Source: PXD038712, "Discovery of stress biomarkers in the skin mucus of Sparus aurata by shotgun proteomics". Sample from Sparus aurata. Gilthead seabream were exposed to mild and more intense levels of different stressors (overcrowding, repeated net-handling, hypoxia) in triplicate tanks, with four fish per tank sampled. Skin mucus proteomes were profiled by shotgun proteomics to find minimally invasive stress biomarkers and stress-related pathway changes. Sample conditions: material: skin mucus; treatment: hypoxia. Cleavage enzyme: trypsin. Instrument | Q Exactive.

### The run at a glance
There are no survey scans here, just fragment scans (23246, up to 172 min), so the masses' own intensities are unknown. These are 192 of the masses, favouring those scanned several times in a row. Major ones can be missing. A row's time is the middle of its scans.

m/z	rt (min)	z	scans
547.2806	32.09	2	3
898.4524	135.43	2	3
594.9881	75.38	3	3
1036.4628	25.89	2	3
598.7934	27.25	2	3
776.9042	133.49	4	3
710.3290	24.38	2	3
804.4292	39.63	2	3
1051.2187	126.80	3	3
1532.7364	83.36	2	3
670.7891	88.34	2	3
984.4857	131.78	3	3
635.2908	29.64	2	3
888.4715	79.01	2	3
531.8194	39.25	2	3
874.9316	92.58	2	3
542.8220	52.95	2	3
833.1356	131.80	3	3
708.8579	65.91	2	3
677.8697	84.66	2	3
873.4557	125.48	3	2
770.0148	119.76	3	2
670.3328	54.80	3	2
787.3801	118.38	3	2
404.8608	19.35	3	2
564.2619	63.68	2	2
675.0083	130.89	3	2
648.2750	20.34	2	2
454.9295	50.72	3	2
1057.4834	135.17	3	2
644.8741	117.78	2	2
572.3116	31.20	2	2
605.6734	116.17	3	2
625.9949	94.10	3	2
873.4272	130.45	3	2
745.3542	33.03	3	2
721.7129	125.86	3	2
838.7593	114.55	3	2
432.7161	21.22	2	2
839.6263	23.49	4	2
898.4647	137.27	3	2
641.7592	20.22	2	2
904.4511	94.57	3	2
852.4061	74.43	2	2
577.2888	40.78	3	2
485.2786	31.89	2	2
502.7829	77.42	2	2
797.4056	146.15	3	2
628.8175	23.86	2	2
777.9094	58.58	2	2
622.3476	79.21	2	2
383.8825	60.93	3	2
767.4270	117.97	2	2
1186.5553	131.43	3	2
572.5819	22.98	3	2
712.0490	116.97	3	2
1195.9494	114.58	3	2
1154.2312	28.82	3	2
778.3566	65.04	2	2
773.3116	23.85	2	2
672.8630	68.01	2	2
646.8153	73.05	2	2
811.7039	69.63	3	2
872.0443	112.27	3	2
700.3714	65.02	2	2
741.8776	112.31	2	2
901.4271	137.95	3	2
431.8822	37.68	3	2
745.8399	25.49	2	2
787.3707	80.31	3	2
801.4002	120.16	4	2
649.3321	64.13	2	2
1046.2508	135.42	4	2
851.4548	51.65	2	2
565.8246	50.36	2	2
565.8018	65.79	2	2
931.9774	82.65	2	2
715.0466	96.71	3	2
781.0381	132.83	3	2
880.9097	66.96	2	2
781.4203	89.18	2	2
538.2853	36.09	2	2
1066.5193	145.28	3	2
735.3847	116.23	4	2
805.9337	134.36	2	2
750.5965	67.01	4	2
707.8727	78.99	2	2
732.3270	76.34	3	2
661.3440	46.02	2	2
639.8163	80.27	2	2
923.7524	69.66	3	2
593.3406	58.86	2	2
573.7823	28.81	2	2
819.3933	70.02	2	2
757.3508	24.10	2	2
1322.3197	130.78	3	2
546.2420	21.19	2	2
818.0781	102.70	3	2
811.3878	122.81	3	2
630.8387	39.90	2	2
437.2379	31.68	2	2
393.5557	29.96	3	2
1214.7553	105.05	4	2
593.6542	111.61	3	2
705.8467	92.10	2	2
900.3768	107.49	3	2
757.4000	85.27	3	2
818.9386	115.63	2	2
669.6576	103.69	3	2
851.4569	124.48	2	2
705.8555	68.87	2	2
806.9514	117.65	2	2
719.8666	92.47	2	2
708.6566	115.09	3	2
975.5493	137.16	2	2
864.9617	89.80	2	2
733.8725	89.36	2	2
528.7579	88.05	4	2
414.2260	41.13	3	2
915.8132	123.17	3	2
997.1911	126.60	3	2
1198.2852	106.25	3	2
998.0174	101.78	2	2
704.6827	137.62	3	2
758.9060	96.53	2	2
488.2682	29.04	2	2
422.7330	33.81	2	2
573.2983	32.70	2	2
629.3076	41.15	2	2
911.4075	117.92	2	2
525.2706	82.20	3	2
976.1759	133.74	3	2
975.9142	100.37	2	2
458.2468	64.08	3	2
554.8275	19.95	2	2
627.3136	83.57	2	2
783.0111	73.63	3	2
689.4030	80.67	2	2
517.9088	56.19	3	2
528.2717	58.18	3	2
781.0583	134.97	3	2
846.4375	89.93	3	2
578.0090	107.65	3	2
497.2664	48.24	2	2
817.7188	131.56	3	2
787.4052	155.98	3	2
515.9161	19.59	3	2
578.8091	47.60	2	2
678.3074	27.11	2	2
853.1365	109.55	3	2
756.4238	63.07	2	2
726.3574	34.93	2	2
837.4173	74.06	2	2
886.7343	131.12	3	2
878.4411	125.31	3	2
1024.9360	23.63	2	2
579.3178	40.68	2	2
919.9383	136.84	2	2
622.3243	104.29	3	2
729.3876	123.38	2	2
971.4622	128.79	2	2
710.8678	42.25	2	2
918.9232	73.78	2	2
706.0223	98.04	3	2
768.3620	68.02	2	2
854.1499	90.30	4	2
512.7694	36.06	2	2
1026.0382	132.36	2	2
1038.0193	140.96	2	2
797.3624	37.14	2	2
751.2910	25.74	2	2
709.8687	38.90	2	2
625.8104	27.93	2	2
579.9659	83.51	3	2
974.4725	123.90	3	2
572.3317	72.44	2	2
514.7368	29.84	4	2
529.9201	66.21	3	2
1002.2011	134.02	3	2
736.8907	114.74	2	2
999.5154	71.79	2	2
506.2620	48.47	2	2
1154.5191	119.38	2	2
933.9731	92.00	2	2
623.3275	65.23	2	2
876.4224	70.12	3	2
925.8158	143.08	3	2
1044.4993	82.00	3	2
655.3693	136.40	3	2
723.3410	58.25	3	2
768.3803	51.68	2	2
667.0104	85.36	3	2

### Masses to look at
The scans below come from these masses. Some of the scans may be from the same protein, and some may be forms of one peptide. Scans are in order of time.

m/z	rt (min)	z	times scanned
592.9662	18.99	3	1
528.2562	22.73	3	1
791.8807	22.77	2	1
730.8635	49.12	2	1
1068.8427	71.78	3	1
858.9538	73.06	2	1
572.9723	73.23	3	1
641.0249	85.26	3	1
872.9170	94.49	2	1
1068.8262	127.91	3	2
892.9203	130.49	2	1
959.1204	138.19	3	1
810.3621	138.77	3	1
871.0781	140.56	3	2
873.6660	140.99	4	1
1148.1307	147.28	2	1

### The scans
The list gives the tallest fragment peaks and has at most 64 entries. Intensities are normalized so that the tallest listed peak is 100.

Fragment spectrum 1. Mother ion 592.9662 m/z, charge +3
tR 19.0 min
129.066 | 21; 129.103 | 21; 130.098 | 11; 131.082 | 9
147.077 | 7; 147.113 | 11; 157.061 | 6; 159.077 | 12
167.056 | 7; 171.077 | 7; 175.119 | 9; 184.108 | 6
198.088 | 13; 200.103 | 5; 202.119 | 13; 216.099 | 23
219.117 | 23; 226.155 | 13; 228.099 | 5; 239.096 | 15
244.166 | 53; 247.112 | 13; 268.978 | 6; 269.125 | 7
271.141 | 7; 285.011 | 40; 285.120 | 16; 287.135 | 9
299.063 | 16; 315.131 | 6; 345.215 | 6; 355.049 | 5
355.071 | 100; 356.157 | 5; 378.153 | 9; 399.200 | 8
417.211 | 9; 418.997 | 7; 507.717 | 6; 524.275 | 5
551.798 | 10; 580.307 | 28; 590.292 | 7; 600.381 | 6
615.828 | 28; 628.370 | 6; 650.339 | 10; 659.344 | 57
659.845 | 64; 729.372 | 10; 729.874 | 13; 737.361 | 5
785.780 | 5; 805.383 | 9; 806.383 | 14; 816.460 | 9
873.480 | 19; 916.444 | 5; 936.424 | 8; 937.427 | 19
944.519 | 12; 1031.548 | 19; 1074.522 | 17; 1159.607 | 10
What it could be:
- AGSSRSAGASAGTDRVTPK as its M+1 isotope - 90%
Fragment ions: y1 at 147.113, y2 at 244.166, y3 at 345.215, y5 at 600.381, y7 at 816.460, y8 at 873.480, y9 at 944.519, y10 at 1031.548, y11^2 at 551.798, y12 at 1159.607, y12^2 at 580.307, y13^2 at 615.828, y14^2 at 659.344, b2 at 129.066, b3 at 216.099, y1-H2O at 129.103, y2-H2O at 226.155, y14-H2O^2 at 650.339, b3-H2O at 198.088, b4-H2O at 285.120, AGA internal at 200.103, SAGA internal at 287.135, y14^2 isotope at 659.845

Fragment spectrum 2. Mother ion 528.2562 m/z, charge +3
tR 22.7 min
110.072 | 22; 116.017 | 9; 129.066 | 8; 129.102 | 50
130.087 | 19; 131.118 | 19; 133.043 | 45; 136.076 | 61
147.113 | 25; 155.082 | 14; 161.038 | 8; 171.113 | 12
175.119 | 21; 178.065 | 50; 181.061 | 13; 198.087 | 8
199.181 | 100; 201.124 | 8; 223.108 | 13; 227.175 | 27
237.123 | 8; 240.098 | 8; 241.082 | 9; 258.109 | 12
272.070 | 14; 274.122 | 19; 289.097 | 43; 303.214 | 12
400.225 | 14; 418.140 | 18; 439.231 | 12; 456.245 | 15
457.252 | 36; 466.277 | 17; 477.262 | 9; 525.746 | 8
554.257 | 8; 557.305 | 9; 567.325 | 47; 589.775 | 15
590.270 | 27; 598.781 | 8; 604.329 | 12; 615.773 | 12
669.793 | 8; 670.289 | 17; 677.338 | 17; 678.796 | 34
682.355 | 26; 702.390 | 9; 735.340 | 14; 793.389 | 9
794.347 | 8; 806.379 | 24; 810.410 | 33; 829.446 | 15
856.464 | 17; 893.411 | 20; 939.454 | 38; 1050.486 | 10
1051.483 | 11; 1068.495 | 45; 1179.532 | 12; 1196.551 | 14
What it could be:
- ILC[+57.0215]QEEQDTYRK - 99%
Fragment ions: y1 at 147.113, y2 at 303.214, y3 at 466.277, y4 at 567.325, y5 at 682.355, y6 at 810.410, y7 at 939.454, y8 at 1068.495, y9 at 1196.551, y9^2 at 598.781, y10^2 at 678.796, y11^2 at 735.340, b2 at 227.175, y1-H2O at 129.102, y1-NH3 at 130.087, y6-NH3 at 793.389, y8-H2O at 1050.486, y8-H2O^2 at 525.746, y9-NH3 at 1179.532, y9-H2O^2 at 589.775, y9-NH3^2 at 590.270, y10-H2O^2 at 669.793, y10-NH3^2 at 670.289, a2 at 199.181, QE-H2O internal at 240.098, QE internal at 258.109, LC[+57.0215] internal at 274.122, C[+57.0215]Q internal at 289.097, C[+57.0215]QE internal at 418.140, immonium C(cam) at 133.043, immonium Y at 136.076, y8-H2O isotope at 1051.483

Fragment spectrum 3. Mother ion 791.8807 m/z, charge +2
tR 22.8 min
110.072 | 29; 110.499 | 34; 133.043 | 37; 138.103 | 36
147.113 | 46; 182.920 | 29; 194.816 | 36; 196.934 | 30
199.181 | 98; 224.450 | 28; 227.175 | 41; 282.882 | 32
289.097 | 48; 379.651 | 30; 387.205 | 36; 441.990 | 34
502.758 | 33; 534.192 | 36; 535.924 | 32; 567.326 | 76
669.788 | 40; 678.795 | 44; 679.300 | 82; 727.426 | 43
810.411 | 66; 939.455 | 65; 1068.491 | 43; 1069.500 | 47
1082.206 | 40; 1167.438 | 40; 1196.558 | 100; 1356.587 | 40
The same neutral mass as scan 2, in a different charge state and at about the same time. Recurring here: that scan's b2, y1, y4, y6, y7, y8, y9 and y10^2.
What it could be:
- ILC[+57.0215]QEEQDTYRK - 99%
Fragment ions: y1 at 147.113, y4 at 567.326, y6 at 810.411, y7 at 939.455, y8 at 1068.491, y9 at 1196.558, y10 at 1356.587, y10^2 at 678.795, b2 at 227.175, b3 at 387.205, y10-H2O^2 at 669.788, a2 at 199.181, C[+57.0215]Q internal at 289.097, immonium C(cam) at 133.043, y8 isotope at 1069.500

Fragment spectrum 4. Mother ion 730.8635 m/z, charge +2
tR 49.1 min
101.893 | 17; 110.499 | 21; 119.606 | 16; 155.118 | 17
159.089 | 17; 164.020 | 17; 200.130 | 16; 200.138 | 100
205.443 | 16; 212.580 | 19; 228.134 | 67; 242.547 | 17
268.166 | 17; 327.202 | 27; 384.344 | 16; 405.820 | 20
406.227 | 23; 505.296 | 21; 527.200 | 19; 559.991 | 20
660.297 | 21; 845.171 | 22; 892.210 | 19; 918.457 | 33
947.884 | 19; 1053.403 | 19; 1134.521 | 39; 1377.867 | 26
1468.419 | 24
What it could be:
- NLVNDDDAVVASTK - 90%
Fragment ions: y4 at 406.227, y5 at 505.296, y11 at 1134.521, b2 at 228.134, b3 at 327.202, a2 at 200.138

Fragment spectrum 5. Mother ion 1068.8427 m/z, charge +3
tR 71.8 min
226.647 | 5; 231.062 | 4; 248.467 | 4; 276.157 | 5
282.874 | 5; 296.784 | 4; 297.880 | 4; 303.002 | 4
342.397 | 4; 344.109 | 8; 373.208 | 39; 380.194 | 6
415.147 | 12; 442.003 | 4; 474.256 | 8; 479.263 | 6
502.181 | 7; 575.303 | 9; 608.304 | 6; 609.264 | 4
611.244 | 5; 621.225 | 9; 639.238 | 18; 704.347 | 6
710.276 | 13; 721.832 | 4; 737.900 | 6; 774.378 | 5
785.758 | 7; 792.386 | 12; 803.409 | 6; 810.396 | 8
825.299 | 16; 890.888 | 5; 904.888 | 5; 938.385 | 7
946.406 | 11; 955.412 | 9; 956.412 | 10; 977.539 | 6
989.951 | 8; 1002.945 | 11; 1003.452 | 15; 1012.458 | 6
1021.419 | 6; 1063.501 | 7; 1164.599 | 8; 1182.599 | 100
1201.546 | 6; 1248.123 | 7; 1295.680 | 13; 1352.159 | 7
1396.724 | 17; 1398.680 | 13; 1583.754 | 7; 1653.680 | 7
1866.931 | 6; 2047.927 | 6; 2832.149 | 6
What it could be:
- [+42.0106]-ADDASHADLTNSVSGSTHTIPGPQVETTPEK - 90%
Fragment ions: y2 at 276.157, y3 at 373.208, y4 at 474.256, y5 at 575.303, y6 at 704.347, y7 at 803.409, y11 at 1182.599, y12 at 1295.680, y13 at 1396.724, y24^2 at 1248.123, y26^2 at 1352.159, b3 at 344.109, b4 at 415.147, b5 at 502.181, b6 at 639.238, b7 at 710.276, b8 at 825.299, b9 at 938.385, b18^2 at 904.888, b19^2 at 955.412, b24^2 at 1201.546, y11-H2O at 1164.599, b6-H2O at 621.225, b10-H2O at 1021.419, b19-H2O^2 at 946.406, b20-H2O^2 at 1002.945, a6 at 611.244, DD internal at 231.062, PGPQ internal at 380.194, PGPQV internal at 479.263, PGPQVE internal at 608.304, b20-H2O^2 isotope at 1003.452

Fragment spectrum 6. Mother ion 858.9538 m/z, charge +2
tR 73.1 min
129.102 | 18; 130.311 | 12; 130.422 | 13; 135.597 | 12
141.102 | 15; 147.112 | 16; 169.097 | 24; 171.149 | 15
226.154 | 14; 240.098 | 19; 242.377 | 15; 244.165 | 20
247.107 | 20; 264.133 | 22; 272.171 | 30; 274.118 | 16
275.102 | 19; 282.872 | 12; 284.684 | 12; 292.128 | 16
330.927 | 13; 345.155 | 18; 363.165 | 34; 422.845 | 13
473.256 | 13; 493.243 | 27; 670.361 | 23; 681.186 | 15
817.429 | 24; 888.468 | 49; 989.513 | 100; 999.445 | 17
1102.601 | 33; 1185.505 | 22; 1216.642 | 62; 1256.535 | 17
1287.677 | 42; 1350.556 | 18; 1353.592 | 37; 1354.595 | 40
What it could be:
- LASSAANLTAFQQAAPR - 99%
Fragment ions: y2 at 272.171, y6 at 670.361, y7 at 817.429, y8 at 888.468, y9 at 989.513, y10 at 1102.601, y11 at 1216.642, y12 at 1287.677, a3 at 244.165

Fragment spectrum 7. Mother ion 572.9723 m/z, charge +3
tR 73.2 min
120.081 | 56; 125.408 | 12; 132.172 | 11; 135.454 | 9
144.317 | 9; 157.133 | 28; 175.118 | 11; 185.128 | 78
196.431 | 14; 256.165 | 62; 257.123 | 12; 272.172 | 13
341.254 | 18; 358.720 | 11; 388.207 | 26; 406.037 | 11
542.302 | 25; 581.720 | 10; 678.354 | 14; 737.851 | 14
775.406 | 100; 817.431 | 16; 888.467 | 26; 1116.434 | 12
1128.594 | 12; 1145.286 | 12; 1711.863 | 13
Same neutral mass as scan 6, in a different charge state and at about the same time. Recurring here: scan 6's y2, y7 and y8.
What it could be:
- LASSAANLTAFQQAAPR - 90%
Fragment ions: y1 at 175.118, y2 at 272.172, y5 at 542.302, y7 at 817.431, y8 at 888.467, b2 at 185.128, a2 at 157.133, AAN internal at 257.123, immonium F at 120.081

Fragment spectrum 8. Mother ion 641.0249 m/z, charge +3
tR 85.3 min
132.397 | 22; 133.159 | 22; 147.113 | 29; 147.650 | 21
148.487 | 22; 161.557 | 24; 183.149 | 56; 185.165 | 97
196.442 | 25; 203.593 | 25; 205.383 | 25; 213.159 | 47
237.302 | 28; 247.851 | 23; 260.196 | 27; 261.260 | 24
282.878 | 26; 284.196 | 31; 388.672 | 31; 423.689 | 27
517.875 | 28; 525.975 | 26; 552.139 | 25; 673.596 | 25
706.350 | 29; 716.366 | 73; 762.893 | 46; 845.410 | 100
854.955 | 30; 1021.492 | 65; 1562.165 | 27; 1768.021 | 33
What it could be:
- LVALIGPHVSEAC[+57.0215]QSVLK - 90%
Fragment ions: y1 at 147.113, y2 at 260.196, y9 at 1021.492, y13^2 at 706.350, y14^2 at 762.893, y16^2 at 854.955, b2 at 213.159, b3 at 284.196, a2 at 185.165

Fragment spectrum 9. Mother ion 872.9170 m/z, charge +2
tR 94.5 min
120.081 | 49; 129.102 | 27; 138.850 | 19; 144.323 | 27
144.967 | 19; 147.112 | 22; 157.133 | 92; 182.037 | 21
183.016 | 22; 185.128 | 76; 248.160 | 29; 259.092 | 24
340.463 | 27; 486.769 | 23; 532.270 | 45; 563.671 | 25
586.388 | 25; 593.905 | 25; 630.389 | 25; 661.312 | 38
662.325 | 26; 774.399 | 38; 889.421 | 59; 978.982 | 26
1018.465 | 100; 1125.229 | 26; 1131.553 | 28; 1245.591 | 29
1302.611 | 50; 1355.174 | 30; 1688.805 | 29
What it could be:
- AIEEGNLEDIEEEVR - 99%
Fragment ions: y4 at 532.270, y5 at 661.312, y6 at 774.399, y7 at 889.421, y8 at 1018.465, y9 at 1131.553, y10 at 1245.591, y11 at 1302.611, b2 at 185.128, a2 at 157.133, EE internal at 259.092

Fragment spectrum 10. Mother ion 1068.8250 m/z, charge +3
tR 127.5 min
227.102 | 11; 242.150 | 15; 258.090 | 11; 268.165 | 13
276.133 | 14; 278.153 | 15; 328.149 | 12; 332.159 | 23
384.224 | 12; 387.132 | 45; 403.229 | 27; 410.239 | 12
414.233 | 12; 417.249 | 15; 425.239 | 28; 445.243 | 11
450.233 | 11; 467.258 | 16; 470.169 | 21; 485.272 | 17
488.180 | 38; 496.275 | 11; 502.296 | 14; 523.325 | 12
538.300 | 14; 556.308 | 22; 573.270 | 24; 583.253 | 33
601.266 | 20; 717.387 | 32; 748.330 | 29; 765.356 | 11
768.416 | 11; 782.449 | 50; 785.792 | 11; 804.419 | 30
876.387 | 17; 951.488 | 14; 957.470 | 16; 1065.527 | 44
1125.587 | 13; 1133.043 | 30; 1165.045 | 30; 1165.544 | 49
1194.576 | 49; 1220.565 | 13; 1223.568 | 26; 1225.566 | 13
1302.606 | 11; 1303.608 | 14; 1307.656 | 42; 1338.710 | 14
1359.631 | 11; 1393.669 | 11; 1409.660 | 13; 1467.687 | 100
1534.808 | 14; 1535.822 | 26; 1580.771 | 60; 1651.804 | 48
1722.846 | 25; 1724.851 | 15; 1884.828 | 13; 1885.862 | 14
What it could be:
- C[+57.0215]PETLFQPSFIGM[+15.9949]ESAGIHETTYNSIMK - 90%
Fragment ions: y2 at 278.153, y8 at 957.470, y10 at 1223.568, y12 at 1393.669, y17 at 1884.828, y21^2 at 1165.045, y23^2 at 1302.606, y25^2 at 1409.660, b2 at 258.090, b3 at 387.132, b4 at 488.180, b5 at 601.266, b6 at 748.330, b7 at 876.387, y21-CH4SO^2 at 1133.043, y22-NH3^2 at 1220.565, b4-H2O at 470.169, b5-H2O at 583.253, b11-NH3 at 1303.608, b12-H2O at 1359.631, a5 at 573.270, AGI internal at 242.150, PET internal at 328.149, PSF internal at 332.159, PSFI internal at 445.243, y21^2 isotope at 1165.544

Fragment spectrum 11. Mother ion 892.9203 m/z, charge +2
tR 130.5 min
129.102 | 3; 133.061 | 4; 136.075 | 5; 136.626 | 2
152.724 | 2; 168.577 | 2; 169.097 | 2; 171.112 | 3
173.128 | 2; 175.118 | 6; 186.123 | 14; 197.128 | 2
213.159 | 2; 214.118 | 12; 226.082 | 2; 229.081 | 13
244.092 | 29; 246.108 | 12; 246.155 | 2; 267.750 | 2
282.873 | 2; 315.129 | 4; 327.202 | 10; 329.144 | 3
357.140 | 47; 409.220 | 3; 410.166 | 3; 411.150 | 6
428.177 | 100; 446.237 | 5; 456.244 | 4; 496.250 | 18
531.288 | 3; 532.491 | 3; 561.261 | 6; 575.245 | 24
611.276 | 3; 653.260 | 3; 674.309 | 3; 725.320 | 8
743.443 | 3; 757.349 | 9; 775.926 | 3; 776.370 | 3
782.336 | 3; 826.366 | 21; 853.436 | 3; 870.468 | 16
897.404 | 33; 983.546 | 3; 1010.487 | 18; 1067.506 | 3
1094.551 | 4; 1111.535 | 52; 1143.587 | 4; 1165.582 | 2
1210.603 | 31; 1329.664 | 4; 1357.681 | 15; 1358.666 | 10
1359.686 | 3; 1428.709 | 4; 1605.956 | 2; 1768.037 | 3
What it could be:
- [+42.0106]-ADQAFVTLATNDSYAR - 90%
Fragment ions: y1 at 175.118, y2 at 246.155, y3 at 409.220, y4 at 496.250, y5 at 611.276, y6 at 725.320, y7 at 826.366, y8 at 897.404, y9 at 1010.487, y10 at 1111.535, y11 at 1210.603, y12 at 1357.681, y13 at 1428.709, b2 at 229.081, b3 at 357.140, b4 at 428.177, b5 at 575.245, b6 at 674.309, b4-H2O at 410.166, b4-NH3 at 411.150, b7-H2O at 757.349, a3 at 329.144, DQ internal at 244.092, DQA internal at 315.129, immonium Y at 136.075
Apparently also in the isolation window: NVLEWC[+57.0215]LPVIDANNK, charge 2, m/z 892.95; its peaks: b2 at 214.118, b3 at 327.202, y4 at 446.237, b4 at 456.244, y5 at 561.261, y8 at 870.468, y9 at 983.546, y10 at 1143.587, y11 at 1329.664

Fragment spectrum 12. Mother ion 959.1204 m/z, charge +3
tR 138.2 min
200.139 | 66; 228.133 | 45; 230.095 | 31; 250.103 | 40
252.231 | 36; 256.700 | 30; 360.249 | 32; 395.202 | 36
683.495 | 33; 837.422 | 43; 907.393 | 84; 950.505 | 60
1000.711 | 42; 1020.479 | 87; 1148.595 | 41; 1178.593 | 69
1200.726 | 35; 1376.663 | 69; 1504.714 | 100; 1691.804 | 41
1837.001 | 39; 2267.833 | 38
What it could be: no reliable match

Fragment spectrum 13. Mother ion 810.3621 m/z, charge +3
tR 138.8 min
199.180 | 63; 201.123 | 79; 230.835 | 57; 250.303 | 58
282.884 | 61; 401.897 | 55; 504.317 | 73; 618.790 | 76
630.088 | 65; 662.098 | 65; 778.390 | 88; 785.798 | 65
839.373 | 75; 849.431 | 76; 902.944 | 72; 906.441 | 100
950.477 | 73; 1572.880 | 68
What it could be:
- TGNESDDTLAMAC[+57.0215]LTANC[+57.0215]LLMK - 60%
- anything else - 40%
Fragment ions: y4 at 504.317, y6 at 778.390, y7 at 849.431, y8 at 950.477

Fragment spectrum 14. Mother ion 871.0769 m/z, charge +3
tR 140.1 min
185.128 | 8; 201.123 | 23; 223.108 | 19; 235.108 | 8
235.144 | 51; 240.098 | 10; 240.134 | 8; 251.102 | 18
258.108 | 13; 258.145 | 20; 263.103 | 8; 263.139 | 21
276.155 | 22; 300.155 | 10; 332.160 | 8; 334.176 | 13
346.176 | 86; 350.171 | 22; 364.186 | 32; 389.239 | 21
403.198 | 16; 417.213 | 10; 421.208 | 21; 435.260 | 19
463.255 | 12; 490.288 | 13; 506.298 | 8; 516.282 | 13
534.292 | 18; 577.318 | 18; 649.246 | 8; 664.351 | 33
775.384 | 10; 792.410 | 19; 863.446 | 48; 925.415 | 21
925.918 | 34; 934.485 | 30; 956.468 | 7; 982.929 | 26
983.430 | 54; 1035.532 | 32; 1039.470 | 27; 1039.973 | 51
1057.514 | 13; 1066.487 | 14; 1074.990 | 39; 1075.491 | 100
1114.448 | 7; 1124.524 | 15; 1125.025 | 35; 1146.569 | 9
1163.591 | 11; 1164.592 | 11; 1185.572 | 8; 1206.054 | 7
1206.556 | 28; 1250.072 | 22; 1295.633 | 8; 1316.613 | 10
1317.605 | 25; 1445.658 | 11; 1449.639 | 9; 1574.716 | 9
What it could be:
- LSYVALDFEQEMQTAAQSSTLEK plus a sodium ion in place of a proton (+21.982 Da), site not determined - 90%
Fragment ions: y2 at 276.155, y3 at 389.239, y4 at 490.288, y5 at 577.318, y6 at 664.351, y7 at 792.410, y8 at 863.446, y9 at 934.485, y10 at 1035.532, y11 at 1163.591, y13 at 1445.658, y16^2 at 925.415, y17^2 at 982.929, y18^2 at 1039.470, y19^2 at 1074.990, y20^2 at 1124.524, y21^2 at 1206.054, b2 at 201.123, b3 at 364.186, b4 at 463.255, b5 at 534.292, b11 at 1317.605, y2-H2O at 258.145, y7-NH3 at 775.384, y11-NH3 at 1146.569, y19-NH3^2 at 1066.487, b3-H2O at 346.176, b5-H2O at 516.282, a4 at 435.260, a5 at 506.298, AL internal at 185.128, SY-CO internal at 223.108, DF-CO internal at 235.108, YV-CO internal at 235.144, EQ-H2O internal at 240.098, SY internal at 251.102, EQ internal at 258.108, DF internal at 263.103, YV internal at 263.139, ALD internal at 300.155, SYV-H2O internal at 332.160, YVA internal at 334.176, SYV internal at 350.171, SYVA internal at 421.208, y16^2 isotope at 925.918, y17^2 isotope at 983.430, y18^2 isotope at 1039.973, y20^2 isotope at 1125.025, y11 isotope at 1164.592

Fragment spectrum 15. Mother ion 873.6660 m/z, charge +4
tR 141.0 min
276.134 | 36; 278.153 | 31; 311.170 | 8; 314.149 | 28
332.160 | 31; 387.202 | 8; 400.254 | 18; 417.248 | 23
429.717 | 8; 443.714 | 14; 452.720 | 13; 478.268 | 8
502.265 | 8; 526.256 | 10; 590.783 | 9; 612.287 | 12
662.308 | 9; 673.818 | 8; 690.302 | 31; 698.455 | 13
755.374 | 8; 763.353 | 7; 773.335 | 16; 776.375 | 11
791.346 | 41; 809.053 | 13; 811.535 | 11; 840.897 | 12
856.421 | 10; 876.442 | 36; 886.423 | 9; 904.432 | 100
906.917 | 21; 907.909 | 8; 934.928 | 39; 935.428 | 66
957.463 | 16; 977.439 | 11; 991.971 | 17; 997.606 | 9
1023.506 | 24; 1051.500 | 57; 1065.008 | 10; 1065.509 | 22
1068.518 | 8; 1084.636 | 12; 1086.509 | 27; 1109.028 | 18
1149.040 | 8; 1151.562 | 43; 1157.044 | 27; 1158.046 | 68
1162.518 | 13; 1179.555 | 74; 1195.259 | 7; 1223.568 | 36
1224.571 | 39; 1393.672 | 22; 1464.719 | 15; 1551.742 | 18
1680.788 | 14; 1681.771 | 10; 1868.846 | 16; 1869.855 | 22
Compared with scan 10, the neutral mass is about 287.18 Da heavier. Shared peaks include scan 10's y2, y8, y10 and y12.
What it could be:
- FRC[+57.0215]PETLFQPSFIGMESAGIHETTYNSIMK - 99%
Fragment ions: y2 at 278.153, y4 at 478.268, y6 at 755.374, y7 at 856.421, y8 at 957.463, y9 at 1086.509, y10 at 1223.568, y10^2 at 612.287, y12 at 1393.672, y13 at 1464.719, y14 at 1551.742, y14^2 at 776.375, y17 at 1868.846, y17^2 at 934.928, y19^2 at 1065.008, y21^2 at 1157.044, b5 at 690.302, b6 at 791.346, b7 at 904.432, b7^2 at 452.720, b8 at 1051.500, b8^2 at 526.256, b9 at 1179.555, b6-H2O at 773.335, b7-H2O at 886.423, b7-H2O^2 at 443.714, a5 at 662.308, a6 at 763.353, a7 at 876.442, a8 at 1023.506, a9 at 1151.562, FQ internal at 276.134, PSF-H2O internal at 314.149, PSF internal at 332.160, PSFIG internal at 502.265, y17^2 isotope at 935.428, y19^2 isotope at 1065.509, y10 isotope at 1224.571, y17 isotope at 1869.855

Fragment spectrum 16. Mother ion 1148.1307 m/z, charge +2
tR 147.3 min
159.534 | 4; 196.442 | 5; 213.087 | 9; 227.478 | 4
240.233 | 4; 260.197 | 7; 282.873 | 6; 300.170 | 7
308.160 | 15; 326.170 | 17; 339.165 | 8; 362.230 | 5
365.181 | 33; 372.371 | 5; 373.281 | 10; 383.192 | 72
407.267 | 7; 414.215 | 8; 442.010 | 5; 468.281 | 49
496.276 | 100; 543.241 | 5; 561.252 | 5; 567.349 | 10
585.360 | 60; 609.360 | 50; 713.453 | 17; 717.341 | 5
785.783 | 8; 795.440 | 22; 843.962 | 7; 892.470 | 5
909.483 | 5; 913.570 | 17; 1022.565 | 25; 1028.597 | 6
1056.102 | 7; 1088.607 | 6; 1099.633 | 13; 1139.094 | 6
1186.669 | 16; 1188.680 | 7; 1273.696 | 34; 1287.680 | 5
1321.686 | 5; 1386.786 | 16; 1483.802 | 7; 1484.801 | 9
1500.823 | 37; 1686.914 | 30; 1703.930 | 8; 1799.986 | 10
What it could be:
- [-17.0265]-QLTGLLWNLSSADSLKPDLLK - 99%
Fragment ions: y2 at 260.197, y3 at 373.281, y5 at 585.360, y6 at 713.453, y8 at 913.570, y9 at 1028.597, y10 at 1099.633, y11 at 1186.669, y12 at 1273.696, y13 at 1386.786, y14 at 1500.823, y15 at 1686.914, y15^2 at 843.962, y16 at 1799.986, b3 at 326.170, b4 at 383.192, b5 at 496.276, b6 at 609.360, b7 at 795.440, b8 at 909.483, b9 at 1022.565, y5-H2O at 567.349, y14-NH3 at 1483.802, b3-H2O at 308.160, b4-H2O at 365.181, a5 at 468.281, PD internal at 213.087, LW internal at 300.170, LWN internal at 414.215, y14-NH3 isotope at 1484.801

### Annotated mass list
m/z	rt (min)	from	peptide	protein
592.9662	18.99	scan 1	AGSSRSAGASAGTDRVTPK as its M+1 isotope	PYD and CARD domain containing (A0A671Y314)
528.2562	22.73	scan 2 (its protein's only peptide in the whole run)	ILC[+57.0215]QEEQDTYRK	BRCC3 (rests on one peptide)
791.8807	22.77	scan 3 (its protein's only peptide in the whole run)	ILC[+57.0215]QEEQDTYRK	BRCC3 (rests on one peptide)
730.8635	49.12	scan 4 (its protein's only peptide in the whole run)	NLVNDDDAVVASTK	UBE3A (rests on one peptide)
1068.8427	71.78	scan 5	[+42.0106]-ADDASHADLTNSVSGSTHTIPGPQVETTPEK	CAVIN2
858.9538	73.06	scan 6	LASSAANLTAFQQAAPR	DNPEP
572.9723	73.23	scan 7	LASSAANLTAFQQAAPR	DNPEP
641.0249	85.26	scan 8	LVALIGPHVSEAC[+57.0215]QSVLK	GYG1
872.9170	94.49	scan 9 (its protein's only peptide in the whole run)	AIEEGNLEDIEEEVR	SMARCA4 (rests on one peptide)
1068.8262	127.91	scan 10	C[+57.0215]PETLFQPSFIGM[+15.9949]ESAGIHETTYNSIMK	Actin, non-muscle 6.2 (A0A671UDE5)
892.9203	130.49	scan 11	[+42.0106]-ADQAFVTLATNDSYAR	GYG1
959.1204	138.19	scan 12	no label	-
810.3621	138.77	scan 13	TGNESDDTLAMAC[+57.0215]LTANC[+57.0215]LLMK (uncertain)	PKP1, if the peptide is right
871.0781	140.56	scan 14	LSYVALDFEQEMQTAAQSSTLEK + a sodium ion in place of a proton (+21.982 Da) (site open)	Actin, non-muscle 6.2 (A0A671UDE5)
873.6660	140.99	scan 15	FRC[+57.0215]PETLFQPSFIGMESAGIHETTYNSIMK	Actin, non-muscle 6.2 (A0A671UDE5)
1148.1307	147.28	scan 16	[-17.0265]-QLTGLLWNLSSADSLKPDLLK	PKP1

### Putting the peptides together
- Scans 8 and 11: 2 peptides of glycogenin glucosyltransferase (GYG1, A0A671XNK9). These scans cover residues 2-17 and 35-52 of its 345 residues.
- Scans 10, 14 and 15: 3 peptides of Actin, non-muscle 6.2 (LOC115581364, A0A671UDE5). These scans cover residues 216-238 and 255-284 of its 408 residues.